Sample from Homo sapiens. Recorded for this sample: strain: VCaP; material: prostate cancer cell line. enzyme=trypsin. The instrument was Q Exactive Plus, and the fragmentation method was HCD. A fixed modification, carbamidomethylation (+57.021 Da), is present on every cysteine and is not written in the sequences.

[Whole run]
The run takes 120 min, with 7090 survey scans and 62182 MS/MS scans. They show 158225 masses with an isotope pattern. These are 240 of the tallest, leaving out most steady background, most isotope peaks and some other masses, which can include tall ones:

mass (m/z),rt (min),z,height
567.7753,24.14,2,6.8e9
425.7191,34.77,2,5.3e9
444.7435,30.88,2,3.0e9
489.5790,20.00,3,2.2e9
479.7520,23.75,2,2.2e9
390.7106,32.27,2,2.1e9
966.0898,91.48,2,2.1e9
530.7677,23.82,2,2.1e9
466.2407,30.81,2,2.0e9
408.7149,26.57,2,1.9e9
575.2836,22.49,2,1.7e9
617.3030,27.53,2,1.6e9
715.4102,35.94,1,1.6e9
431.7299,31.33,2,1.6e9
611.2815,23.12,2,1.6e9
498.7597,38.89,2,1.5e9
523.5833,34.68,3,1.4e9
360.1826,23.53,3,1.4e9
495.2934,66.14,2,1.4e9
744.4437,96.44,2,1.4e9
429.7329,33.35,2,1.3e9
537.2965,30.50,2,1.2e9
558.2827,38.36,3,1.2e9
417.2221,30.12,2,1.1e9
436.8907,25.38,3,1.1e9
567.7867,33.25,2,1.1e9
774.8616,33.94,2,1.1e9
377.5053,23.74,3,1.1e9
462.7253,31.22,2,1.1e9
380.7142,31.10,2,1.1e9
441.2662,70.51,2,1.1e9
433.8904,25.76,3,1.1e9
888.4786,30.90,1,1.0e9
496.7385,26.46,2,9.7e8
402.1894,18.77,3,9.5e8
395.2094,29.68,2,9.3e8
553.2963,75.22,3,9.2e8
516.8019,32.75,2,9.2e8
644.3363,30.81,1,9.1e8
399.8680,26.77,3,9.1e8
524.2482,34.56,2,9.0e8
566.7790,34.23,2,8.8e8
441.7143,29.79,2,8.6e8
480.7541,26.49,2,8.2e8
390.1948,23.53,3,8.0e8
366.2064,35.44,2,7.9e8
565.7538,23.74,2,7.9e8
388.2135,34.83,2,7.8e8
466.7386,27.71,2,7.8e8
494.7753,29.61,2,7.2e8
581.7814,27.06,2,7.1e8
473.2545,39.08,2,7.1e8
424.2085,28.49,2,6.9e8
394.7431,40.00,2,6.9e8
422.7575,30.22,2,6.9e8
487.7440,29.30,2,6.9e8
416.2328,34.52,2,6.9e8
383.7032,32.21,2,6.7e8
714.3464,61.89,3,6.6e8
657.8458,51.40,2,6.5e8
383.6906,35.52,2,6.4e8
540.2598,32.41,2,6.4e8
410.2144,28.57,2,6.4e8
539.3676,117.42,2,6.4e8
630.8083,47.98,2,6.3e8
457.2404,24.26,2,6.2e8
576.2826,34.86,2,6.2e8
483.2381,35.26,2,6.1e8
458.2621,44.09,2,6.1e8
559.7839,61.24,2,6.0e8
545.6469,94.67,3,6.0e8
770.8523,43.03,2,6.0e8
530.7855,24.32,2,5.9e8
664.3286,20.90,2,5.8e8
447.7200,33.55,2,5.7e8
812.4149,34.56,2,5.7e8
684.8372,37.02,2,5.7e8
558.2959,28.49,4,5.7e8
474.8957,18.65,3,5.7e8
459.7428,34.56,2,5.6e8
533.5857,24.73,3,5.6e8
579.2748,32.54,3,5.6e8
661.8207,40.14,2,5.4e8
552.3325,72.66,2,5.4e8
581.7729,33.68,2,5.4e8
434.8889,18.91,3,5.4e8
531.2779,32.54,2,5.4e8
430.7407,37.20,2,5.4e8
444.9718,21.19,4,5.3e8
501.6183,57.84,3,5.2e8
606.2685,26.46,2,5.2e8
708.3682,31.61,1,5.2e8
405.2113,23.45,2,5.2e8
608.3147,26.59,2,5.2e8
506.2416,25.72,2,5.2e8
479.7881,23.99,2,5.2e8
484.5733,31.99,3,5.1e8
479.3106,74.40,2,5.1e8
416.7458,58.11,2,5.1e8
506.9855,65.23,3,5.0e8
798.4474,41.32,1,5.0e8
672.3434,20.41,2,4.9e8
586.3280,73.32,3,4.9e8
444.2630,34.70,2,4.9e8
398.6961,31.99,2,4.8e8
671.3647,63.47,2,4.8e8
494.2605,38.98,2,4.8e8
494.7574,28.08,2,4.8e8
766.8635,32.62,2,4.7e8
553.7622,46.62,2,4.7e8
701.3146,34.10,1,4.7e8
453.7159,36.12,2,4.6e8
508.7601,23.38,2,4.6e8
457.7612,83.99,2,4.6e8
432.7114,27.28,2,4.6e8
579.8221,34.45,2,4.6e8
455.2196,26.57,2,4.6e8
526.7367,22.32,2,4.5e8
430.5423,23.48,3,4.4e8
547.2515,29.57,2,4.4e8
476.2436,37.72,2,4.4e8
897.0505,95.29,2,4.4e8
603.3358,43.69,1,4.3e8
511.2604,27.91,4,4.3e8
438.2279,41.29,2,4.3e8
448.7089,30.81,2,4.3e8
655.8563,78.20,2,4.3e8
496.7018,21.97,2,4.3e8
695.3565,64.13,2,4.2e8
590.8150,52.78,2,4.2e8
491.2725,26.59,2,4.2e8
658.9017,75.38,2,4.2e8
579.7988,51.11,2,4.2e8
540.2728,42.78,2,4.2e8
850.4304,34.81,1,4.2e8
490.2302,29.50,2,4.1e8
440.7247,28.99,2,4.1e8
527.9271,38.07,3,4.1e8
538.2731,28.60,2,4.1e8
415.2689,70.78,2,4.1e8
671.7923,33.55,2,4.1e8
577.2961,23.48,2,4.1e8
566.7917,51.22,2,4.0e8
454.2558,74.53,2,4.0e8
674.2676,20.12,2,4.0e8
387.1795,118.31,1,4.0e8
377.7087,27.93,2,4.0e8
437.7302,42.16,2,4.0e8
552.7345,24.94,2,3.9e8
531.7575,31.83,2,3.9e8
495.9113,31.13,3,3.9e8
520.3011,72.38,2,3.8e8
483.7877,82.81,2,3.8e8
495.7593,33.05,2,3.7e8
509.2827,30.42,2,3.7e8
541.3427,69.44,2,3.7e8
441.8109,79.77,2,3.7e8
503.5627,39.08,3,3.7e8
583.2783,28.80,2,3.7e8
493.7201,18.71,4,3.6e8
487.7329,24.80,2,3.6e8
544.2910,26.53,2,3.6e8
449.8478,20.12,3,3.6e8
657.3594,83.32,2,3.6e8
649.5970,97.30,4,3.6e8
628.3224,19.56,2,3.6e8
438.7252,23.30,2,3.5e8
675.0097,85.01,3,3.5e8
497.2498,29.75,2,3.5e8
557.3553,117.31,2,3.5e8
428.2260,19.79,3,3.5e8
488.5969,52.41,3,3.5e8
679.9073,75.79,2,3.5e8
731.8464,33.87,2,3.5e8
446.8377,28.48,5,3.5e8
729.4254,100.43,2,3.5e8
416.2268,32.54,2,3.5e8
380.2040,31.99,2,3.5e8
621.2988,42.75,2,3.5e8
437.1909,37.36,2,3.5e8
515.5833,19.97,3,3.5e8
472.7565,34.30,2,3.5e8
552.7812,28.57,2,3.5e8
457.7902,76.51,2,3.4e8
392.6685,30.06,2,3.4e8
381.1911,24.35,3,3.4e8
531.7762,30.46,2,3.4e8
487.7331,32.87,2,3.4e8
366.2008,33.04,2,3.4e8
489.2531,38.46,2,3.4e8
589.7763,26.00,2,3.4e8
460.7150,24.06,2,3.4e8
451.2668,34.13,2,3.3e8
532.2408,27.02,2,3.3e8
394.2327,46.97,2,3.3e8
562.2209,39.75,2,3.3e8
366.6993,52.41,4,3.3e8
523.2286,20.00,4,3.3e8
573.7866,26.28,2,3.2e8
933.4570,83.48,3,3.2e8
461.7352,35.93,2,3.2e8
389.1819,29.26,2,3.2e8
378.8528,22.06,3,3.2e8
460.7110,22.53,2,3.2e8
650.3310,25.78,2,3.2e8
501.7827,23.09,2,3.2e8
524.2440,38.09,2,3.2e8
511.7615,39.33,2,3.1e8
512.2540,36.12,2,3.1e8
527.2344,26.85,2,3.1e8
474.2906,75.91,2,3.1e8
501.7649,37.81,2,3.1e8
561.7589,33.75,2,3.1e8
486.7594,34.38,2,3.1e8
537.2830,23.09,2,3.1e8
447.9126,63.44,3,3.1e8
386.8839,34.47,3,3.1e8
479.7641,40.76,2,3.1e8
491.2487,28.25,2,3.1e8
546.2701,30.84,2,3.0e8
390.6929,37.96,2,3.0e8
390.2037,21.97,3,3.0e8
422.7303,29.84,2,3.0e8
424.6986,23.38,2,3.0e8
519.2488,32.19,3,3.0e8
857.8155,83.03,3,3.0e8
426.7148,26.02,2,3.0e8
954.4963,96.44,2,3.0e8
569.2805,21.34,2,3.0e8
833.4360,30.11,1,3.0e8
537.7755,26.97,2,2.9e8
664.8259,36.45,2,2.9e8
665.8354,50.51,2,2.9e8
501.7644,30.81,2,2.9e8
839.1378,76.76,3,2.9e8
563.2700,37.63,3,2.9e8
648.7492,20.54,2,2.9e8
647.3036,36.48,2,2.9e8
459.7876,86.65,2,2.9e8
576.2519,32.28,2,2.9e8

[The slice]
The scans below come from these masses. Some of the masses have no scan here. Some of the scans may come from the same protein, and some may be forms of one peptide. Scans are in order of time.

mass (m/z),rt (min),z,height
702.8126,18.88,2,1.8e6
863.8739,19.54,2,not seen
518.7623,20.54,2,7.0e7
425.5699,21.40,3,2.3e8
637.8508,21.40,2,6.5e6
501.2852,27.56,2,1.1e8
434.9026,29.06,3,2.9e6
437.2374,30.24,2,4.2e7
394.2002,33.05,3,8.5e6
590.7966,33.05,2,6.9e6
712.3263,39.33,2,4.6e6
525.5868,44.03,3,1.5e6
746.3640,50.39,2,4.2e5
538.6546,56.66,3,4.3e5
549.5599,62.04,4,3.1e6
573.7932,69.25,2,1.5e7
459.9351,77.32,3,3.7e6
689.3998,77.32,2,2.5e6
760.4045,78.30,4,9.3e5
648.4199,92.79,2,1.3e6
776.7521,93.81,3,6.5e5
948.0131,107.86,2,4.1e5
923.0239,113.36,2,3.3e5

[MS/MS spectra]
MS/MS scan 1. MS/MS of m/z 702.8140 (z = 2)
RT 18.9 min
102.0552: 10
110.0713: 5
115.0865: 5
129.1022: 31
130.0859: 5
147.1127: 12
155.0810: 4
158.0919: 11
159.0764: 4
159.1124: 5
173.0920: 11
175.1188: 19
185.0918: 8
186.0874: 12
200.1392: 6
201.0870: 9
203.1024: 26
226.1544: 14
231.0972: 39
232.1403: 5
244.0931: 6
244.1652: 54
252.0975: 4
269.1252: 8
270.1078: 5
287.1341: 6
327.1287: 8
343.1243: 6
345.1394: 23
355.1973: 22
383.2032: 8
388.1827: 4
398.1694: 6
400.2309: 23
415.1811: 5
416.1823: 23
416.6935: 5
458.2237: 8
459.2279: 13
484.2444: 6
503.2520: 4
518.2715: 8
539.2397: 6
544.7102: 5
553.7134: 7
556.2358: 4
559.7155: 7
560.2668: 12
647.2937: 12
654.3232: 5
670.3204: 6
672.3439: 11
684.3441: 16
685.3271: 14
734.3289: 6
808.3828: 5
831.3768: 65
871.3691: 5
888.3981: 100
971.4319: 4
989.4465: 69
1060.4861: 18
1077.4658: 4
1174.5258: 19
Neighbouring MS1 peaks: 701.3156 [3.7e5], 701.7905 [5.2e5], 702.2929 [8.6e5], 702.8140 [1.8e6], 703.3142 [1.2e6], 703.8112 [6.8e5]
Peak annotations: 888.3981: y8 | 989.4465: y9 | 831.3768: y7 | 231.0972: b2 | 203.1024: a2 | 345.1394: b3 | 416.1823: b4 | 400.2309: y3 | 175.1188: y1 | 1174.5258: y11 | 1060.4861: y10 | 186.0874: NA internal | 560.2668: y4 | 647.2937: y5 | 158.0919: y1-NH3 | 173.0920: AT internal | 102.0552: Imm-E | 269.1252: NAT-H2O internal | 185.0918: PS internal | 383.2032: y3-NH3 | 327.1287: b3-H2O | 287.1341: NAT internal | 398.1694: b4-H2O | 734.3289: y6 | 244.0931: EN internal | 871.3691: y8-NH3 | 155.0810: GP internal | 388.1827: a4 | 971.4319: y9-H2O | 556.2358: b6-H2O | 159.0764: TG internal
ID: TENATGPSSCPQR
Chance of being right: 0.99
Source protein: PHD finger protein 12 (PHF12, Q96QT6)

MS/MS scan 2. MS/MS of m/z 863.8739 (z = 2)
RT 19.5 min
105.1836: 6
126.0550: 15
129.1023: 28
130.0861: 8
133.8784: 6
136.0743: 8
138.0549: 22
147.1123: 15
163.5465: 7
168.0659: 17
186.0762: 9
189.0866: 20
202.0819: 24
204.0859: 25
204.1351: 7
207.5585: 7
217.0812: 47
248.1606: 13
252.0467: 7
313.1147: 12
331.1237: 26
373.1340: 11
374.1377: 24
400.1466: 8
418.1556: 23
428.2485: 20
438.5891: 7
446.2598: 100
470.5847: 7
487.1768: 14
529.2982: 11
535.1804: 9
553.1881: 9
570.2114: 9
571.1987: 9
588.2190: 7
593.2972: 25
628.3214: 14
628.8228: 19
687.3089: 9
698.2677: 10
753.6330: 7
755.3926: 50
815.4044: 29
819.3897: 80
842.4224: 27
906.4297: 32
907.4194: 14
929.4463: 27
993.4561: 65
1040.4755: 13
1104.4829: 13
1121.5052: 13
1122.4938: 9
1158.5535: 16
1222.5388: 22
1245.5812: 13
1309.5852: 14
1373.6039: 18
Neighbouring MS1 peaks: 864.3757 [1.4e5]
Peak annotations: 446.2598: y4 | 819.3897: y7 | 993.4561: y9 | 755.3926: y7-CH4SO | 217.0812: b2 | 906.4297: y8 | 129.1023: y1-H2O | 842.4224: y8-CH4SO | 331.1237: b3 | 593.2972: y5 | 202.0819: NS internal | 374.1377: PEM[Oxidation] internal | 418.1556: b4 | 1222.5388: y11 | 428.2485: y4-H2O | 189.0866: a2 | 1158.5535: y11-CH4SO | 147.1123: y1 | 487.1768: b5-H2O | 1309.5852: y12 | 248.1606: y2 | 1104.4829: y10-NH3 | 1121.5052: y10 | 313.1147: b3-H2O | 529.2982: y5-CH4SO | 400.1466: b4-H2O | 130.0861: y1-NH3 | 588.2190: b6-H2O
ID: SENSSTQSSPEM[Oxidation]PTTK
Chance of being right: 0.99
Source protein: Rap1 GTPase-activating protein 1 (RAP1GAP, P47736)

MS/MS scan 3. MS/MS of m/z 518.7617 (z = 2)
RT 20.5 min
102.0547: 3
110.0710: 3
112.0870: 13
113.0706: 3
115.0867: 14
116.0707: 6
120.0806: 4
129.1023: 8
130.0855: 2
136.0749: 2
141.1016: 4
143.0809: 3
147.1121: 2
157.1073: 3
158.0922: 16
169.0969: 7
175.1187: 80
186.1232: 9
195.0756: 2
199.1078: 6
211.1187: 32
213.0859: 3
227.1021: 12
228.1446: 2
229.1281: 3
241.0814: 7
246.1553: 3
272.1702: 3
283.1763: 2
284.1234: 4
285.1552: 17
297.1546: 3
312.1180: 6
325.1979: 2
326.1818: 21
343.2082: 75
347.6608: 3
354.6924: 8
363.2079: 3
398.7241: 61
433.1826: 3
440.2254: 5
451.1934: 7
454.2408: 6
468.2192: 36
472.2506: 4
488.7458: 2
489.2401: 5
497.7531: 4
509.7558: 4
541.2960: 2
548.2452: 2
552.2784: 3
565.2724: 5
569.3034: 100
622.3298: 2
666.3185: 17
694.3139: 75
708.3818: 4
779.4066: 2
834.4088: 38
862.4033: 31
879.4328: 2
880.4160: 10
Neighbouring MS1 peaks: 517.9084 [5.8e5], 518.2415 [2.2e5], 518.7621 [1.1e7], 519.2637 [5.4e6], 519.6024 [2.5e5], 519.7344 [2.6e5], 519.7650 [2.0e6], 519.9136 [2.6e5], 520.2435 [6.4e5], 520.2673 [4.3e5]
Peak annotations: 569.3034: y5 | 175.1187: y1 | 343.2082: y3 | 694.3139: b6 | 398.7241: y7++ | 834.4088: a8 | 468.2192: b4 | 862.4033: b8 | 326.1818: y3-NH3 | 666.3185: a6 | 285.1552: y5++ | 158.0922: y1-NH3 | 112.0870: Imm-R-NH3 | 227.1021: PE internal | 354.6924: y6-NH3++ | 241.0814: b2 | 169.0969: PA internal | 451.1934: b4-NH3 | 454.2408: y4-H2O | 199.1078: PE-CO internal | 312.1180: b3 | 440.2254: a4 | 565.2724: b5 | 509.7558: precursor-H2O++ | 284.1234: a3 | 472.2506: y4 | 141.1016: PA-CO internal | 708.3818: y6-NH3 | 229.1281: y2-NH3 | 213.0859: a2 | 102.0547: Imm-E | 246.1553: y2 | 347.6608: b6++ | 552.2784: y5-NH3 | 363.2079: y6++ | 157.1073: y1-H2O | 325.1979: y3-H2O | 228.1446: y2-H2O | 548.2452: b5-NH3
ID: [Gln->pyro-Glu]-QEARPEPAR
Chance of being right: 0.99
Source protein: Double-stranded RNA-specific adenosine deaminase (ADAR, P55265)

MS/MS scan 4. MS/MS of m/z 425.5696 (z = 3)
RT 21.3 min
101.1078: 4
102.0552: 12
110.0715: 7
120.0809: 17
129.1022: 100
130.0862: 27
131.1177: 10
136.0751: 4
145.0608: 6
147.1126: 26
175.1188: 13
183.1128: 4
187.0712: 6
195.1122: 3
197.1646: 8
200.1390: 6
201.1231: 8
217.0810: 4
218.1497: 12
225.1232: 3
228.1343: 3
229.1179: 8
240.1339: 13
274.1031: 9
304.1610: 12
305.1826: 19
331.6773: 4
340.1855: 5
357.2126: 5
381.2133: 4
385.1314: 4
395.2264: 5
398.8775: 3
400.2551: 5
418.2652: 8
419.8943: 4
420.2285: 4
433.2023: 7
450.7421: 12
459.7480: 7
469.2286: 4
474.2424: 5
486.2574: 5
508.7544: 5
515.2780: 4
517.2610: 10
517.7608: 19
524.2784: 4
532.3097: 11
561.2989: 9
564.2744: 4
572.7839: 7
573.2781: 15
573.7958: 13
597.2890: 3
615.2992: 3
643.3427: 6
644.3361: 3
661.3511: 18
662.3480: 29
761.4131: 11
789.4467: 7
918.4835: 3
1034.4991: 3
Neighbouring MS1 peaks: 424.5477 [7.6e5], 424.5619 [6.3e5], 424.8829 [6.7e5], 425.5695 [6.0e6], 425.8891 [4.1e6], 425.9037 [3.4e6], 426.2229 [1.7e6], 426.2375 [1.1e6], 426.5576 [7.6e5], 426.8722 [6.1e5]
Peak annotations: 129.1022: y1-H2O | 130.0862: y1-NH3 | 147.1126: y1 | 305.1826: y3 | 661.3511: y6 | 450.7421: y8-H2O++ | 218.1497: y2 | 102.0552: Imm-E | 532.3097: y5 | 517.2610: y9++ | 418.2652: y4 | 201.1231: y2-NH3 | 459.7480: y8++ | 789.4467: y7 | 200.1390: y2-H2O | 643.3427: y6-H2O | 340.1855: b3-NH3 | 395.2264: y7++ | 357.2126: b3 | 400.2551: y4-H2O | 486.2574: b4 | 515.2780: y5-NH3 | 101.1078: a1 | 420.2285: precursor-NH3+++ isotope | 419.8943: precursor-NH3+++ | 469.2286: b4-NH3 | 918.4835: y8
ID: KLDEKENLSAK
Chance of being right: 0.99
Source protein: SUMO-activating enzyme subunit 2 (UBA2, Q9UBT2)

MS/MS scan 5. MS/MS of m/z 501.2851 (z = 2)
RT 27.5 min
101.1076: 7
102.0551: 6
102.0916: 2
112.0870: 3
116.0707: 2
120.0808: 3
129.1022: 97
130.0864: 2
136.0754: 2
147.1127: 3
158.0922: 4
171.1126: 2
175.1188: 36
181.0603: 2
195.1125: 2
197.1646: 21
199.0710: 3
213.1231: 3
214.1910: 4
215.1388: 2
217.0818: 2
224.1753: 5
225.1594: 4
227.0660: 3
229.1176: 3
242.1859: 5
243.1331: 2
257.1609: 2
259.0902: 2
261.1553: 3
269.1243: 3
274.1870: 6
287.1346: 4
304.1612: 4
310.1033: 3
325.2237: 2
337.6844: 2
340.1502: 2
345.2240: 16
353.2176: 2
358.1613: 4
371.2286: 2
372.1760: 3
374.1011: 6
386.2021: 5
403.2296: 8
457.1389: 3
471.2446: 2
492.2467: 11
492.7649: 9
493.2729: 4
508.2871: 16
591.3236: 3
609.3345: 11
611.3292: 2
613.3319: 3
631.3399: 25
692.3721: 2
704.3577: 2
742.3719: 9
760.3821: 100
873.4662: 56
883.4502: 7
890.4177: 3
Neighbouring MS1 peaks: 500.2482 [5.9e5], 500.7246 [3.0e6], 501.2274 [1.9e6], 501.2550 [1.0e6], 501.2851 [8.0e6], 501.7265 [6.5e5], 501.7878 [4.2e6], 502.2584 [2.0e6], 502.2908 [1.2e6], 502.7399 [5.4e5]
Peak annotations: 760.3821: y6 | 873.4662: y7 | 175.1188: y1 | 631.3399: y5 | 742.3719: y6-H2O | 403.2296: y3 | 101.1076: a1 | 102.0551: Imm-E | 242.1859: b2 | 224.1753: b2-H2O | 386.2021: y3-NH3 | 214.1910: a2 | 225.1594: b2-NH3 | 358.1613: EEV internal | 304.1612: y2 | 287.1346: y2-NH3 | 158.0922: y1-NH3 | 229.1176: EV internal | 112.0870: Imm-R-NH3 | 372.1760: IEE internal | 613.3319: y5-H2O | 243.1331: IE internal | 471.2446: IEEV internal | 215.1388: IE-CO internal | 259.0902: EE internal | 353.2176: b3-H2O | 371.2286: b3 | 340.1502: EEV-H2O internal
ID: KIEEVVER
Chance of being right: 0.99
Source protein: Aldehyde dehydrogenase X, mitochondrial (ALDH1B1, P30837)

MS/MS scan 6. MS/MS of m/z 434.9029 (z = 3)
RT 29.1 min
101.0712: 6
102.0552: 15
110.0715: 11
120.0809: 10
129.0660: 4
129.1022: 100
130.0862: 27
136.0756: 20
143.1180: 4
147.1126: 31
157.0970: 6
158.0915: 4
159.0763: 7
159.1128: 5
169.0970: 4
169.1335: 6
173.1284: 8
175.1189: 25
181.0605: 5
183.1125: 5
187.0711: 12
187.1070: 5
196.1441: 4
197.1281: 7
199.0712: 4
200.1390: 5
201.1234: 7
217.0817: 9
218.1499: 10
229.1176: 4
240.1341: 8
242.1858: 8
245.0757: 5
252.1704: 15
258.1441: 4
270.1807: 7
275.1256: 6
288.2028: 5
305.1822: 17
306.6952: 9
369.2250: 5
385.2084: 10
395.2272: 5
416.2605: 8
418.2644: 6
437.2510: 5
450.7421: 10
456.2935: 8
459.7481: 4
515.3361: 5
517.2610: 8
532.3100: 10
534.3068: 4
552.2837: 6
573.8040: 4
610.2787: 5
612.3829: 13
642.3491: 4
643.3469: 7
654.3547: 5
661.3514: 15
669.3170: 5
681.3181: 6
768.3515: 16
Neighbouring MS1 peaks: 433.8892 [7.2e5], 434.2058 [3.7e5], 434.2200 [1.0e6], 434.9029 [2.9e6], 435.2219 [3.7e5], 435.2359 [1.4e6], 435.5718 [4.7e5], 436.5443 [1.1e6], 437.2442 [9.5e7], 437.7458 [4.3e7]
Relative to scan 4, the neutral mass is about 28.00 Da heavier. Recurring here: scan 4's y2, y3, y4, y5, y6, y7++, y8++ and y9++. Shifted by that mass: that scan's b3 to 385.2084.
Peak annotations: 129.1022: a1 | 147.1126: y1 | 130.0862: y1-NH3 | 305.1822: y3 | 252.1704: b2-H2O | 102.0552: Imm-E | 661.3514: y6 | 218.1499: y2 | 532.3100: y5 | 385.2084: b3 | 450.7421: y8-H2O++ | 217.0817: DE-CO internal | 242.1858: a2 | 517.2610: y9++ | 201.1234: y2-NH3 | 159.0763: SA internal | 643.3469: y6-H2O | 270.1807: b2 | 418.2644: y4 | 157.0970: b1 | 245.0757: DE internal | 395.2272: y7++ | 200.1390: y2-H2O | 229.1176: LD internal | 642.3491: b5 | 258.1441: y5-NH3++ | 459.7481: y8++ | 573.8040: y10++
ID: [Formyl]-KLDEKENLSAK
Chance of being right: 0.85
Source protein: SUMO-activating enzyme subunit 2 (UBA2, Q9UBT2)

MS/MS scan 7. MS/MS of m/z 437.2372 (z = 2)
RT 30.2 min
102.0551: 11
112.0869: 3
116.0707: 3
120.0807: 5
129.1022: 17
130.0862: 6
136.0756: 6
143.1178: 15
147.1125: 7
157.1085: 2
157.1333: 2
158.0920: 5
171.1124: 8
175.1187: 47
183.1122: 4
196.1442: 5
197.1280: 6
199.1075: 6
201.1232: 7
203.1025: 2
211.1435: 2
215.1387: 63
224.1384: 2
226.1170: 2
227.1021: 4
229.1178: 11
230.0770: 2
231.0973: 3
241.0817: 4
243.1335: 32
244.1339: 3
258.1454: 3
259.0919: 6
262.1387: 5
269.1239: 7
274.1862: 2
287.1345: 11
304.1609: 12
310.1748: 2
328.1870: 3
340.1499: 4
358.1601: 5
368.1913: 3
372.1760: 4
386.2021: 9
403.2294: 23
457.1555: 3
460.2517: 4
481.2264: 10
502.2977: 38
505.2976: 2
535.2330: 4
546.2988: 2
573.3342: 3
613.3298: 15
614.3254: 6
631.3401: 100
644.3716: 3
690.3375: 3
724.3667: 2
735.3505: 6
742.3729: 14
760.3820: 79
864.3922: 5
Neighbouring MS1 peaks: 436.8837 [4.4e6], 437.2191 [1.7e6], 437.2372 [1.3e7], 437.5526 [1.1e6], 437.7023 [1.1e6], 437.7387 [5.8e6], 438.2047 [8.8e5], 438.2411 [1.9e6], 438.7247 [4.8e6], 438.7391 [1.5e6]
Relative to scan 5, this peptide measures about 128.10 Da lighter. Shared peaks include that scan's y1, y2, y3, y5 and y6. Moved by the same mass: scan 5's b3 to 243.1335 (b2 here).
Peak annotations: 631.3401: y5 | 760.3820: y6 | 215.1387: a2 | 175.1187: y1 | 502.2977: y4 | 243.1335: b2 | 403.2294: y3 | 613.3298: y5-H2O | 742.3729: y6-H2O | 304.1609: y2 | 229.1178: EV internal | 287.1345: y2-NH3 | 102.0551: Imm-E | 386.2021: y3-NH3 | 201.1232: EV-CO internal | 259.0919: EE internal | 358.1601: EEV internal | 158.0920: y1-NH3 | 372.1760: b3 | 340.1499: EEV-H2O internal | 241.0817: EE-H2O internal | 112.0869: Imm-R-NH3 | 328.1870: EVV internal | 231.0973: EE-CO internal | 157.1085: y1-H2O | 310.1748: EVV-H2O internal
ID: IEEVVER
Chance of being right: 0.60
Next best: LEEVVER - 0.35
Mass alone cannot separate the I and L versions.
Source protein: Aldehyde dehydrogenase X, mitochondrial (ALDH1B1, P30837) (or a close relative)

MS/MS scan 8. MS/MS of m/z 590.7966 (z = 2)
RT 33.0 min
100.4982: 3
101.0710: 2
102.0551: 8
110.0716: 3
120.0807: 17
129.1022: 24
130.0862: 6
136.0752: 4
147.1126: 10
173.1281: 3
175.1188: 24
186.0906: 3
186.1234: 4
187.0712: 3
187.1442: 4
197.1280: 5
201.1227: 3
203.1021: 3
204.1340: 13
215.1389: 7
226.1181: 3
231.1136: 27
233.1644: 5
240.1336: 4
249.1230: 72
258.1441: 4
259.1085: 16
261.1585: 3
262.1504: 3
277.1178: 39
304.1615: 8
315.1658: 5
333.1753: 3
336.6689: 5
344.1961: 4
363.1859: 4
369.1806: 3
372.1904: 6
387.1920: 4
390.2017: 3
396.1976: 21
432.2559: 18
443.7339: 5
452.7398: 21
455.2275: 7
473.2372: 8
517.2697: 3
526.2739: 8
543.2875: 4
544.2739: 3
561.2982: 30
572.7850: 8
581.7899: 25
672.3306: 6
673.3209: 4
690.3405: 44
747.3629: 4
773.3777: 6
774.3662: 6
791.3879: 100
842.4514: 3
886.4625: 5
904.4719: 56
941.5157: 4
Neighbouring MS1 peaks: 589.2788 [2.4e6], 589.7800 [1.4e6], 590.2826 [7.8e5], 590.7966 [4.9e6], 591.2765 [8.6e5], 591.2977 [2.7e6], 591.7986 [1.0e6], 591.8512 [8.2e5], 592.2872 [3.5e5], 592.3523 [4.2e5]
Peak annotations: 791.3879: y6 | 249.1230: a2 | 904.4719: y7 | 690.3405: y5 | 277.1178: b2 | 561.2982: y4 | 581.7899: precursor-H2O++ | 175.1188: y1 | 452.7398: y7++ | 396.1976: y6++ | 432.2559: y3 | 120.0807: Imm-F | 259.1085: b2-H2O | 102.0551: a1 | 304.1615: y2 | 526.2739: y8++ | 473.2372: b4-H2O | 215.1389: LT internal | 372.1904: b3-H2O | 774.3662: y6-NH3 | 773.3777: y6-H2O | 672.3306: y5-H2O | 336.6689: y5-H2O++ | 443.7339: y7-H2O++ | 233.1644: FL-CO internal | 886.4625: y7-H2O | 197.1280: LT-H2O internal | 187.1442: LT-CO internal | 387.1920: y6-H2O++ | 543.2875: y4-H2O | 240.1336: EK-H2O internal | 673.3209: y5-NH3 | 258.1441: EK internal | 390.2017: b3 | 261.1585: FL internal | 544.2739: y4-NH3 | 517.2697: y8-H2O++
ID: EFLTEEKER
Chance of being right: 0.99
Source protein: Ribosomal protein S6 kinase alpha-4 (RPS6KA4, O75676)

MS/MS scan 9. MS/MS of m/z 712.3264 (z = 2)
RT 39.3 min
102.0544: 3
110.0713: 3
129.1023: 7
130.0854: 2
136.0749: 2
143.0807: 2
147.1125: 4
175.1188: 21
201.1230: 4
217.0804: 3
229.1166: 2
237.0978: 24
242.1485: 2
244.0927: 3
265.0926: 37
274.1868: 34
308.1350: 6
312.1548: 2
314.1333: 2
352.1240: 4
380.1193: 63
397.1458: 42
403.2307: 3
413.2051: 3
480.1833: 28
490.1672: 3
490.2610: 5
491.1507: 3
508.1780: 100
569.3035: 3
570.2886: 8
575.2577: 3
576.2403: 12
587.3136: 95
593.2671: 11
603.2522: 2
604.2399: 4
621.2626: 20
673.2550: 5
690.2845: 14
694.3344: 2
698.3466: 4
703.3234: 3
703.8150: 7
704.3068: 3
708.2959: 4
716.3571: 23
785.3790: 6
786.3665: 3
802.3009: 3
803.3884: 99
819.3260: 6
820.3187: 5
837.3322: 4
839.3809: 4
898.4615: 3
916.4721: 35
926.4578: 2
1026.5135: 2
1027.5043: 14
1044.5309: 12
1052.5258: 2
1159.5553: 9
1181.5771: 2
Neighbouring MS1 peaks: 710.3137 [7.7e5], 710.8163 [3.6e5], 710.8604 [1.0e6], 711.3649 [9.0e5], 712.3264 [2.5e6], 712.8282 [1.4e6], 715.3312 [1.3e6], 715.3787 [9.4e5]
Peak annotations: no ion series assigned
ID: no reliable match

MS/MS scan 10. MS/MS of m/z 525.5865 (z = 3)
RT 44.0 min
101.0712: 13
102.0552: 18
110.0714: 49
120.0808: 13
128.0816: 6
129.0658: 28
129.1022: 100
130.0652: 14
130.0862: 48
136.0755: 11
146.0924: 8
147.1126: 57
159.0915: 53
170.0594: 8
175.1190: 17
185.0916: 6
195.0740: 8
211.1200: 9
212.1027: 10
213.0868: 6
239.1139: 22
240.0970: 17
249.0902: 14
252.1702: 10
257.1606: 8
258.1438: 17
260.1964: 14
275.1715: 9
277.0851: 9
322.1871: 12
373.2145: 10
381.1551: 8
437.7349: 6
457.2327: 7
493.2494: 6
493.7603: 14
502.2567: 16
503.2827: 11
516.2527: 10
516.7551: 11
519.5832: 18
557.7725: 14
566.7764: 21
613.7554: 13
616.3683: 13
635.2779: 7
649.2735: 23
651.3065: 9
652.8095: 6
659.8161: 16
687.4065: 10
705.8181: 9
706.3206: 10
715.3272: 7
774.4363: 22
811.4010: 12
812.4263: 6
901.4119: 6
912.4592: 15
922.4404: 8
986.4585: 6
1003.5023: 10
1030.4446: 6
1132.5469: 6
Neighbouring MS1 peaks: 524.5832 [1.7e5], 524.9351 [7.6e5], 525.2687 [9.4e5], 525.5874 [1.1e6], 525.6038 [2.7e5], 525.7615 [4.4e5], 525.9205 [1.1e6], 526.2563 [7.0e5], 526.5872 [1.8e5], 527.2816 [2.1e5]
Peak annotations: 129.1022: y1-H2O | 147.1126: y1 | 159.0915: Imm-W | 130.0862: y1-NH3 | 649.2735: b10-H2O++ | 239.1139: b2-H2O | 566.7764: y9++ | 519.5832: precursor-H2O+++ | 102.0552: Imm-E | 240.0970: b2-NH3 | 502.2567: y8++ | 659.8161: y10++ | 557.7725: y9-H2O++ | 260.1964: y2 | 613.7554: b9-H2O++ | 101.0712: a1 | 1003.5023: y8 | 706.3206: b11-H2O++ isotope | 373.2145: y6++ | 705.8181: b11-H2O++ | 651.3065: y10-NH3++ | 715.3272: y11-NH3++ | 1132.5469: y9 | 493.2494: y8-H2O++ | 437.7349: y7++
ID: QQWEEEEREALK
Chance of being right: 0.99
Source protein: Coiled-coil domain-containing protein 174 (CCDC174, Q6PII3)

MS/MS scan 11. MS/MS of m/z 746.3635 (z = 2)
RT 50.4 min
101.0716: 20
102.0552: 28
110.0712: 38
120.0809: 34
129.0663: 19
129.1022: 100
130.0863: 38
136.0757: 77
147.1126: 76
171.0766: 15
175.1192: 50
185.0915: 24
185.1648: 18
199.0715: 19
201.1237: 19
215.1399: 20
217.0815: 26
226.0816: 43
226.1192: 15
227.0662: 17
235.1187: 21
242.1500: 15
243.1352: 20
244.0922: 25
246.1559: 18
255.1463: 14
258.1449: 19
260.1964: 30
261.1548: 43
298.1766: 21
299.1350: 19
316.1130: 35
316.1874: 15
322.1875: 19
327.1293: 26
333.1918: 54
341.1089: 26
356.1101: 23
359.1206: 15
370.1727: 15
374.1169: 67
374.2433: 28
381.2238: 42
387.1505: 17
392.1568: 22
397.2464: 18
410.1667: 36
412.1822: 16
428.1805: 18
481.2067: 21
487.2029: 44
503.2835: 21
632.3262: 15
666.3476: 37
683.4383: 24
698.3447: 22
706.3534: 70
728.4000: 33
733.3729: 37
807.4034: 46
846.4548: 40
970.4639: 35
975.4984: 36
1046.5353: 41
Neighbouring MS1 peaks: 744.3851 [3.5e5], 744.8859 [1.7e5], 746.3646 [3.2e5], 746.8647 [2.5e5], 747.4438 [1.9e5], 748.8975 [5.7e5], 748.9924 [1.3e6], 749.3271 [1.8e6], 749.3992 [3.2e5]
Peak annotations: 129.1022: y1-H2O | 147.1126: y1 | 226.0816: b2-H2O | 261.1548: y2 | 1046.5353: y9 | 846.4548: y7 | 130.0863: y1-NH3 | 733.3729: y6 | 975.4984: y8 | 102.0552: a1 | 374.2433: y3 | 327.1293: b3-H2O | 244.0922: b2 | 503.2835: y4 | 428.1805: b4-H2O | 227.0662: b2-NH3 | 632.3262: y5
ID: ENTTAELTEEINK
Chance of being right: 0.99
Source protein: Hyaluronan mediated motility receptor (HMMR, O75330)

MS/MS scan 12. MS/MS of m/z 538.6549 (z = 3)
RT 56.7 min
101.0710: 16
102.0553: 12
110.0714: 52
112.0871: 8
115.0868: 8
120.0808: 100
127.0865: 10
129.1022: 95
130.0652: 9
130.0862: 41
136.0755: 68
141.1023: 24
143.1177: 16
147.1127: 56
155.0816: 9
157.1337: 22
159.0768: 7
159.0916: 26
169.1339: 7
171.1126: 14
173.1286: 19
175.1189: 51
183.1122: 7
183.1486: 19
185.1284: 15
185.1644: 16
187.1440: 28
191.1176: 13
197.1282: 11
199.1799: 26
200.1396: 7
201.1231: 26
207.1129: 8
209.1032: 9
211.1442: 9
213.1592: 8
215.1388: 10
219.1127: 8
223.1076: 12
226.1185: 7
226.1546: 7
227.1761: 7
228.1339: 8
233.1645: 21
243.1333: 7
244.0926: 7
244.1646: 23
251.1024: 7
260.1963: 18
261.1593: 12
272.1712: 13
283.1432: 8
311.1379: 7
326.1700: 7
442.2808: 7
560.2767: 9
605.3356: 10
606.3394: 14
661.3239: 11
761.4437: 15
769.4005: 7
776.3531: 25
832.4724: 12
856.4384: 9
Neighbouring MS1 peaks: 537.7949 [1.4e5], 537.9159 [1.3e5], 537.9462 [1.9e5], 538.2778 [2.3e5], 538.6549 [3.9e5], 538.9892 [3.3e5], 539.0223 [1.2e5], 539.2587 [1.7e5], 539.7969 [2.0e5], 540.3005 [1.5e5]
Peak annotations: 129.1022: b2++ | 147.1127: y1 | 130.0862: y1-NH3 | 260.1963: y2 | 761.4437: y7 | 832.4724: y8 | 326.1700: PLD internal
ID: KKPLDVTASSLVDLK
Chance of being right: 0.90
Source protein: Coiled-coil domain-containing protein 174 (CCDC174, Q6PII3)

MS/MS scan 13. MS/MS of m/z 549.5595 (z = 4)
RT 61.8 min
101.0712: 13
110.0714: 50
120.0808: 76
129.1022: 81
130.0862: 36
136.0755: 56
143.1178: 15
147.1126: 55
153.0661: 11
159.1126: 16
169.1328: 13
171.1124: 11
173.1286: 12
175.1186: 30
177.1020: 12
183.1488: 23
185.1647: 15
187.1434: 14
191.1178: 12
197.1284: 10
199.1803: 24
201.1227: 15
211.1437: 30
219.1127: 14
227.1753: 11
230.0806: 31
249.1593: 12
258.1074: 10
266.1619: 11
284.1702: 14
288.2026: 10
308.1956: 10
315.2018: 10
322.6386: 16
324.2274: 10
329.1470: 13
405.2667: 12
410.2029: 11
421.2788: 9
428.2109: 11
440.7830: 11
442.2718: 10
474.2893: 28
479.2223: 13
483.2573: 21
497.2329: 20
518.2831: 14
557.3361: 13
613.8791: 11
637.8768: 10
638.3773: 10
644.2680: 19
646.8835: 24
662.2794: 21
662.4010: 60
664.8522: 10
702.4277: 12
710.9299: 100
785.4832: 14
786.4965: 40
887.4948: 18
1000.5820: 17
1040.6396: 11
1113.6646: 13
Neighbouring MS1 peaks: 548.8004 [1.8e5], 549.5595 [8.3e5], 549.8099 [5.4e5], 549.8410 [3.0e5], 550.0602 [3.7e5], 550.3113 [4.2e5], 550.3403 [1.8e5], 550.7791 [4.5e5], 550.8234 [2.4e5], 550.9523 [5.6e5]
Peak annotations: 710.9299: y12++ | 129.1022: y1-H2O | 662.4010: y11++ | 147.1126: y1 | 110.0714: Imm-H | 130.0862: y1-NH3 | 211.1437: IP internal | 474.2893: y12+++ | 199.1803: LL-CO internal | 183.1488: IP-CO internal | 662.2794: b6 | 497.2329: b5-H2O | 644.2680: b6-H2O | 887.4948: y7 | 1000.5820: y8 | 143.1178: AV-CO internal | 284.1702: y2 | 518.2831: y4 | 557.3361: y9++ | 329.1470: b3 | 1113.6646: y9 | 101.0712: a1 | 702.4277: y12-NH3++ | 227.1753: LL internal | 266.1619: y2-H2O | 613.8791: y10++ | 410.2029: b4-H2O | 428.2109: b4 | 171.1124: AV internal | 324.2274: PLL internal | 308.1956: IPP internal | 258.1074: b2 | 421.2788: IPPL internal
ID: QEAVSM[Oxidation]IPPLLLNVRPHHK
Chance of being right: 0.99
Source protein: RNA cytosine C(5)-methyltransferase NSUN2 (NSUN2, Q08J23)

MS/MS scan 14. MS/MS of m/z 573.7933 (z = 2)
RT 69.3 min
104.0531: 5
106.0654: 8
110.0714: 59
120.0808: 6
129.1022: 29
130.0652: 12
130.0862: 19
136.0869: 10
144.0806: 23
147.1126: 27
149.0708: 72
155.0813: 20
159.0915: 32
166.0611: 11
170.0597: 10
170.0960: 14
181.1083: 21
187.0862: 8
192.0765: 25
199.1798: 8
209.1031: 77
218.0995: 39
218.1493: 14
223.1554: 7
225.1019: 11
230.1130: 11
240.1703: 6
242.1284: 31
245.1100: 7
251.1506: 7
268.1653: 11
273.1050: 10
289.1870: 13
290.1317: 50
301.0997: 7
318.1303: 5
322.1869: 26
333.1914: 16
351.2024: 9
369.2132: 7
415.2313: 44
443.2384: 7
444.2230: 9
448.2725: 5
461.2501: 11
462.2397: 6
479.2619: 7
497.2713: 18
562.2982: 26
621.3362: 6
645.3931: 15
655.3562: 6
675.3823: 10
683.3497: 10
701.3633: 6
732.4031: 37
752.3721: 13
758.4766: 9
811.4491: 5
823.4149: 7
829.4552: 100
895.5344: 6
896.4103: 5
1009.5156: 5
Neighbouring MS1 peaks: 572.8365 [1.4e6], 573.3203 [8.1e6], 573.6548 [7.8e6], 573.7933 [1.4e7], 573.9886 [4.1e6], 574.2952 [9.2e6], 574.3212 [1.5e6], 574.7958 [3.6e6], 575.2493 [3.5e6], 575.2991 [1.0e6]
Peak annotations: 829.4552: y7 | 290.1317: a2 | 415.2313: y7++ | 732.4031: y6 | 159.0915: Imm-W | 129.1022: y1-H2O | 147.1126: y1 | 562.2982: y4 | 130.0862: y1-NH3 | 497.2713: PGITQ internal | 333.1914: y2 | 268.1653: PGI internal | 461.2501: y3 | 675.3823: y5 | 683.3497: PGITQW internal | 444.2230: y3-NH3 | 443.2384: y3-H2O | 369.2132: PGIT internal | 811.4491: y7-H2O | 318.1303: b2 | 104.0531: Imm-M
ID: WMPGITQWK
Chance of being right: 0.99
Source protein: RNA cytosine C(5)-methyltransferase NSUN2 (NSUN2, Q08J23)
Probable second peptide in the scan: AHLLADMAHISGLVAAK [z=3] - 209.1031: b2 | 218.1493: y2 | 289.1870: y3 | 322.1869: b3 | 621.3362: b6 | 645.3931: y7 | 752.3721: b7 | 758.4766: y8 | 823.4149: b8 | 895.5344: y9

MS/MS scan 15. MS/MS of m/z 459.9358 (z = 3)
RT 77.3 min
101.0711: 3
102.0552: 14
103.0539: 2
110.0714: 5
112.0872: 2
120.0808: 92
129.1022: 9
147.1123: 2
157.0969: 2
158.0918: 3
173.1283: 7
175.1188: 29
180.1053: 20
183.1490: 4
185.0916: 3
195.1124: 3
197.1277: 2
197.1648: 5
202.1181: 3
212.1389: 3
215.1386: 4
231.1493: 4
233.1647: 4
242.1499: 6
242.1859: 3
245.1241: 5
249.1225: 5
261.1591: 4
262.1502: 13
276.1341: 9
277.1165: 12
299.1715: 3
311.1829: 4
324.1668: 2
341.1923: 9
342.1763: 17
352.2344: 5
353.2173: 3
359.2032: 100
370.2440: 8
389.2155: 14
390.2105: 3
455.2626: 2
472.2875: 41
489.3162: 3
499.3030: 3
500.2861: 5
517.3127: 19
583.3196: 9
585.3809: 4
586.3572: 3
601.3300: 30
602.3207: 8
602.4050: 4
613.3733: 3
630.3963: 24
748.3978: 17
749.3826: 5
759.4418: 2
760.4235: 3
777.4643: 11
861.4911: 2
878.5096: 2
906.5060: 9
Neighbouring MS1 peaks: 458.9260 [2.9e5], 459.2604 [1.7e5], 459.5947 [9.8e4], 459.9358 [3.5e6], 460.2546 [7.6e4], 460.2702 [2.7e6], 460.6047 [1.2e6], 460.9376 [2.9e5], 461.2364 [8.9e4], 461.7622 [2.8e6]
Peak annotations: 359.2032: y3 | 120.0808: Imm-F | 472.2875: y4 | 601.3300: y5 | 175.1188: y1 | 630.3963: b5 | 180.1053: y3++ | 517.3127: b4 | 748.3978: y6 | 342.1763: y3-NH3 | 102.0552: Imm-E | 389.2155: LQF internal | 262.1502: y2 | 277.1165: FE internal | 777.4643: b6 | 276.1341: QF internal | 906.5060: b7 | 583.3196: y5-H2O | 341.1923: y3-H2O | 370.2440: b3 | 242.1499: LQ internal | 249.1225: FE-CO internal | 245.1241: y2-NH3 | 352.2344: b3-H2O | 500.2861: b4-NH3 | 233.1647: FL-CO internal | 261.1591: FL internal | 602.4050: a5 | 242.1859: b2 | 353.2173: b3-NH3 | 613.3733: b5-NH3 | 158.0918: y1-NH3 | 489.3162: a4 | 101.0711: Imm-Q | 185.0916: PS internal | 499.3030: b4-H2O | 455.2626: y4-NH3 | 112.0872: Imm-R-NH3 | 878.5096: a7 | 157.0969: PS-CO internal
ID: KLQFLFELPSR
Chance of being right: 0.99
Source protein: Vacuolar protein sorting-associated protein 51 homolog (VPS51, Q9UID3)

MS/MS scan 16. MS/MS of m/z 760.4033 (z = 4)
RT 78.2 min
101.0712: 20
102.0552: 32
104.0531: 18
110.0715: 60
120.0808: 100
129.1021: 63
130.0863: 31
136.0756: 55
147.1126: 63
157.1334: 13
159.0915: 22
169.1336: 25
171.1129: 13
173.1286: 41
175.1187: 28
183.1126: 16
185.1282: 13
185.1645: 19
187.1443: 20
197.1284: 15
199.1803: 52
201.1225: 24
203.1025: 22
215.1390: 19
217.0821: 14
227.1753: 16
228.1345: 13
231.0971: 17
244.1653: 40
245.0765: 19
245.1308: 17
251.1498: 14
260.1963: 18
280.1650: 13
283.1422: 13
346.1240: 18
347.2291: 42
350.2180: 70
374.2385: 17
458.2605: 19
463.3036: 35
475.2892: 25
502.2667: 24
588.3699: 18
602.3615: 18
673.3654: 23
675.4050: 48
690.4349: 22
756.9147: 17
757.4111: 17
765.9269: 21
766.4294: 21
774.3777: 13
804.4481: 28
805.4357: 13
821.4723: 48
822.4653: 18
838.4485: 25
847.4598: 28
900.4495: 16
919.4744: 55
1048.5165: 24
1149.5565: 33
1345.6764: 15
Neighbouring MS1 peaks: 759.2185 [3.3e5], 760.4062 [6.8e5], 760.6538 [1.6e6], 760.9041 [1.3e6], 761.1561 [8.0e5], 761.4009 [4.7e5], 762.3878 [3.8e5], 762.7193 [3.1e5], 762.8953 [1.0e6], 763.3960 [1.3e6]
Peak annotations: 350.2180: b3 | 129.1021: y1-H2O | 147.1126: y1 | 110.0715: Imm-H | 136.0756: Imm-Y | 919.4744: y8 | 199.1803: IL-CO internal | 821.4723: b7 | 675.4050: y6 | 347.2291: y3 | 173.1286: VT-CO internal | 463.3036: b4 | 1149.5565: y10 | 102.0552: Imm-E | 130.0863: y1-NH3 | 804.4481: y7 | 847.4598: b15++ | 169.1336: PV-CO internal | 475.2892: y4 | 838.4485: b15-H2O++ | 1048.5165: y9 | 201.1225: VT internal | 203.1025: TE-CO internal | 690.4349: b6 | 766.4294: b14++ isotope | 765.9269: b14++ | 101.0712: Imm-Q | 187.1443: TI-CO internal | 458.2605: y4-NH3 | 245.0765: ED internal | 185.1645: a2 | 215.1390: TI internal | 588.3699: y5 | 104.0531: Imm-M | 260.1963: y2 | 346.1240: TED internal | 757.4111: b14-NH3++ | 756.9147: b14-H2O++ | 231.0971: TE internal | 183.1126: VT-H2O internal | 227.1753: IL internal | 197.1284: PV internal | 1345.6764: y12 | 251.1498: HI internal | 217.0821: ES internal | 228.1345: LN internal
ID: LVHILNMVTGTIHTYPVTEDESLQSLK
Chance of being right: 0.99
Source protein: Inhibitor of nuclear factor kappa-B kinase subunit beta (IKBKB, O14920)

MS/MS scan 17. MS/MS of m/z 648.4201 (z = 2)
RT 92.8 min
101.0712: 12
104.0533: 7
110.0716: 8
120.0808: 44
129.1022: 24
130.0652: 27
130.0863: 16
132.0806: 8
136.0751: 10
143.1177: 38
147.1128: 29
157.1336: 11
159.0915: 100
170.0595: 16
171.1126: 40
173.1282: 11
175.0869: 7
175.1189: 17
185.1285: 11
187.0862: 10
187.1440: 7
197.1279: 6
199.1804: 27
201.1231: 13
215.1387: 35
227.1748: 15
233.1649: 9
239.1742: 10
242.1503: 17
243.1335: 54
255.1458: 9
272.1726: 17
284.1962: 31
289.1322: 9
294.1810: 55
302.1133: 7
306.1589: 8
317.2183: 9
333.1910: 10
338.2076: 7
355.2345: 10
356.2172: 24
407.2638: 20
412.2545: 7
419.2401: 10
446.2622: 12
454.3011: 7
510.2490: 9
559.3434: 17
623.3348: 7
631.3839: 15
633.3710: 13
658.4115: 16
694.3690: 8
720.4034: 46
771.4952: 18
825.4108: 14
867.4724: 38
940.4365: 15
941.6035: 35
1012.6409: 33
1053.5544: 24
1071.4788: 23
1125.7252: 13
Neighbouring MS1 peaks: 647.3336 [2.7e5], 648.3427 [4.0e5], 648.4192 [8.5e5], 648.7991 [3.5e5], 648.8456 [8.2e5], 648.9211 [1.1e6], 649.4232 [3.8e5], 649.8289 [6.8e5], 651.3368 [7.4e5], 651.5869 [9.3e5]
Peak annotations: 171.1126: b2 | 143.1177: a2 | 941.6035: y9 | 1012.6409: y10 | 284.1962: b3 | 147.1128: y1 | 129.1022: y1-H2O | 771.4952: y7 | 242.1503: IAG internal | 559.3434: y5 | 130.0863: y1-NH3 | 658.4115: y6 | 1125.7252: y11 | 446.2622: y4 | 355.2345: b4 | 317.2183: y3 | 412.2545: b5
ID: AVIAGLIVLEGLK
Chance of being right: 0.99
Source protein: SUMO-activating enzyme subunit 2 (UBA2, Q9UBT2)

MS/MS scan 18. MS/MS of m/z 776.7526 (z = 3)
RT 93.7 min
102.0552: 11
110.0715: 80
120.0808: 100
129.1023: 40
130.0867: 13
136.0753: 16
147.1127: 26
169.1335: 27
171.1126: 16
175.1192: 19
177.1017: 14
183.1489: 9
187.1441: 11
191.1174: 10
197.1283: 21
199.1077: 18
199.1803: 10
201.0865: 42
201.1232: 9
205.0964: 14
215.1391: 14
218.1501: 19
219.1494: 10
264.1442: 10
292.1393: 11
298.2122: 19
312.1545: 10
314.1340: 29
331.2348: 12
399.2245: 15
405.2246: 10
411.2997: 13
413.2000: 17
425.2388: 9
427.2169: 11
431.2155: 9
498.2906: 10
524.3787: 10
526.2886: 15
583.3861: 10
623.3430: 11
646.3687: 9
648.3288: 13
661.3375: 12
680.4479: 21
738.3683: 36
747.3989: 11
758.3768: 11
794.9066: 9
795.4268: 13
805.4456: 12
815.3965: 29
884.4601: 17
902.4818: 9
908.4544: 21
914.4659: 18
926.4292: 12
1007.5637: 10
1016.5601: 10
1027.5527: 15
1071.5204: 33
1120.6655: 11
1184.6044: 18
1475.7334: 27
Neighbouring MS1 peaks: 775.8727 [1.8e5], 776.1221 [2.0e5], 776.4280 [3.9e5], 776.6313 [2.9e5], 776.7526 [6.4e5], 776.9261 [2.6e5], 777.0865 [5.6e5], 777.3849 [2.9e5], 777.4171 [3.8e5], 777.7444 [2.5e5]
Peak annotations: 110.0715: Imm-H | 129.1023: y1-H2O | 738.3683: y13++ | 1071.5204: y9 | 314.1340: PTD internal | 1475.7334: y13 | 169.1335: a2 | 147.1127: y1 | 197.1283: b2 | 908.4544: y8 | 218.1501: y2 | 1184.6044: y10 | 413.2000: b4 | 136.0753: Imm-Y | 526.2886: b5 | 130.0867: y1-NH3 | 331.2348: y3 | 661.3375: y11++ | 427.2169: PTDL internal | 102.0552: Imm-E | 292.1393: PGH internal | 1007.5637: b10 | 405.2246: LPGH internal | 498.2906: a5 | 794.9066: y14++ | 646.3687: y6 | 431.2155: TDLT internal | 201.1232: y2-NH3
ID: VPTDLTLLPGHLYMMSEVLAK
Chance of being right: 0.99
Source protein: Signal-transducing adaptor protein 2 (STAP2, Q9UGK3)

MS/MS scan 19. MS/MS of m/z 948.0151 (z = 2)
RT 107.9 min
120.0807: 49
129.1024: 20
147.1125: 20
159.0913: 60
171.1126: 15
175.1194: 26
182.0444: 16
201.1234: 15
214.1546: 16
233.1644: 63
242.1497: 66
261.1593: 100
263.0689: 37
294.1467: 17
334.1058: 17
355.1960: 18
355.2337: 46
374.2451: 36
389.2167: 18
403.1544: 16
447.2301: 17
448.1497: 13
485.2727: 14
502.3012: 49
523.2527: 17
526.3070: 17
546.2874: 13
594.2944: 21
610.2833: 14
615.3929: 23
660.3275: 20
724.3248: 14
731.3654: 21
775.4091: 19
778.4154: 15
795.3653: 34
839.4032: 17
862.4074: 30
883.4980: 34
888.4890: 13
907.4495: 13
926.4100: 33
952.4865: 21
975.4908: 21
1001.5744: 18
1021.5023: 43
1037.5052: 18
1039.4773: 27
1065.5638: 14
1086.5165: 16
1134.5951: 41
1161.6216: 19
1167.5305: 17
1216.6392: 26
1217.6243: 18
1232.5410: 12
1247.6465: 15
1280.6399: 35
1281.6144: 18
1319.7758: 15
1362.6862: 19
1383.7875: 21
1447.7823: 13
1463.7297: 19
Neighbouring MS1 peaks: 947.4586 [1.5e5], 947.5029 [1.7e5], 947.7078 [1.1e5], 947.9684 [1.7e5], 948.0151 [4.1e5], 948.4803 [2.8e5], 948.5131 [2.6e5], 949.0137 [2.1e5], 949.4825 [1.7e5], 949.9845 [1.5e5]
Peak annotations: 261.1593: b2 | 233.1644: a2 | 120.0807: Imm-F | 502.3012: b4 | 355.2337: LIQ internal | 374.2451: b3 | 1280.6399: y11 | 795.3653: y7 | 926.4100: y8 | 862.4074: y8-CH4SO | 1039.4773: y9 | 1216.6392: y11-CH4SO | 615.3929: b5 | 975.4908: y9-CH4SO | 731.3654: y7-CH4SO | 129.1024: y1-H2O | 660.3275: y6-CH4SO | 147.1125: y1 | 523.2527: y4 | 294.1467: y2 | 1167.5305: y10 | 485.2727: b4-NH3 | 724.3248: y6 | 610.2833: y5 | 546.2874: y5-CH4SO
ID: FLIQILQLMANSTQM[Oxidation]K
Chance of being right: 0.99
Source protein: N-alpha-acetyltransferase 40 (NAA40, Q86UY6)

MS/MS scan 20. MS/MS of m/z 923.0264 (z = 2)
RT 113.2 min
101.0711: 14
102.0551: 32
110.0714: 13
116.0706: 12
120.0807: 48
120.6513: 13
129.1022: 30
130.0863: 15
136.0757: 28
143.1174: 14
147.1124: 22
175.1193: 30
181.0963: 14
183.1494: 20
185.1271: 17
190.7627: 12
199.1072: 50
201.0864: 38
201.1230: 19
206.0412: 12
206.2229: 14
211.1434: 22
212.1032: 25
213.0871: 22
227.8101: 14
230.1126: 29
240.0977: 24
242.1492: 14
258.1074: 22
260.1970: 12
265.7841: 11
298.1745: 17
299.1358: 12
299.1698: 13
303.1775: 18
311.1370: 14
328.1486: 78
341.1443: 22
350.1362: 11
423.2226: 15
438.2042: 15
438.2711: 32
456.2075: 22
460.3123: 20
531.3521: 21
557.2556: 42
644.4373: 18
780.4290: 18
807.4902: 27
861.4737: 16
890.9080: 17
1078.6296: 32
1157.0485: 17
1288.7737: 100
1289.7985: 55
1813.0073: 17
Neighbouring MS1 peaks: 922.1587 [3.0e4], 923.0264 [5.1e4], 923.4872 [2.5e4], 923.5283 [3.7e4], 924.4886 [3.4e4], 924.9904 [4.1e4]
Peak annotations: 1288.7737: y12 | 328.1486: b3 | 199.1072: b2 | 557.2556: b5 | 1078.6296: y10 | 102.0551: Imm-E | 129.1022: y1-H2O | 136.0757: Imm-Y | 807.4902: y7 | 456.2075: b4 | 147.1124: y1 | 531.3521: y5 | 460.3123: y4 | 644.4373: y6 | 298.1745: PLS internal | 130.0863: y1-NH3 | 438.2042: b4-H2O | 181.0963: b2-H2O | 101.0711: Imm-Q | 260.1970: y2
ID: [Formyl]-VAEQTPLSALYLASLIK
Chance of being right: 0.90
Source protein: Aldehyde dehydrogenase X, mitochondrial (ALDH1B1, P30837)

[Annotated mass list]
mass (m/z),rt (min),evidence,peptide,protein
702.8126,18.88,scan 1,TENATGPSSCPQR,PHF12
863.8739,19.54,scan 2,SENSSTQSSPEM[Oxidation]PTTK,RAP1GAP
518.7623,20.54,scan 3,[Gln->pyro-Glu]-QEARPEPAR,ADAR
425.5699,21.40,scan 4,KLDEKENLSAK,UBA2
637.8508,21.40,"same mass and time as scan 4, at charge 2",KLDEKENLSAK,UBA2
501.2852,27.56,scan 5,KIEEVVER,ALDH1B1
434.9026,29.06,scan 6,[Formyl]-KLDEKENLSAK,UBA2
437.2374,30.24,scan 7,IEEVVER (I or L uncertain),ALDH1B1 (or a close relative)
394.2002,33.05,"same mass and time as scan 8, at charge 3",EFLTEEKER,RPS6KA4
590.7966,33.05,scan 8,EFLTEEKER,RPS6KA4
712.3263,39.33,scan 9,unknown,-
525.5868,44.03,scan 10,QQWEEEEREALK,CCDC174
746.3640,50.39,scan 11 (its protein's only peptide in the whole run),ENTTAELTEEINK,HMMR (rests on one peptide)
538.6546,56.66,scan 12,KKPLDVTASSLVDLK,CCDC174
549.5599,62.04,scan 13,QEAVSM[Oxidation]IPPLLLNVRPHHK,NSUN2
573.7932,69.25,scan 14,WMPGITQWK,NSUN2
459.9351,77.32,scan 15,KLQFLFELPSR,VPS51
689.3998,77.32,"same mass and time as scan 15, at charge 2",KLQFLFELPSR,VPS51
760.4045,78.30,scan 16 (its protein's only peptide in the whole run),LVHILNMVTGTIHTYPVTEDESLQSLK,IKBKB (rests on one peptide)
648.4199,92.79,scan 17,AVIAGLIVLEGLK,UBA2
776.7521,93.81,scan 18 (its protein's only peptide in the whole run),VPTDLTLLPGHLYMMSEVLAK,STAP2 (rests on one peptide)
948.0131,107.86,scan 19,FLIQILQLMANSTQM[Oxidation]K,NAA40
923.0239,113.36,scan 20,[Formyl]-VAEQTPLSALYLASLIK,ALDH1B1

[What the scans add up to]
- Scans 4, 6 and 17: 2 peptides of SUMO-activating enzyme subunit 2 (UBA2, Q9UBT2). These scans cover residues 392-404 and 613-623 of its 640 residues.
- Scans 5, 7 and 20: 3 peptides of Aldehyde dehydrogenase X, mitochondrial (ALDH1B1, P30837). These scans cover residues 210-226 and 429-436 of its 517 residues. 1 of the peptides could also come from a close relative.
- Scans 10 and 12: 2 peptides of Coiled-coil domain-containing protein 174 (CCDC174, Q6PII3). These scans cover residues 5-19 and 216-227 of its 467 residues.
- Scans 13 and 14: 2 peptides of RNA cytosine C(5)-methyltransferase NSUN2 (NSUN2, Q08J23). These scans cover residues 161-179 and 357-365 of its 767 residues.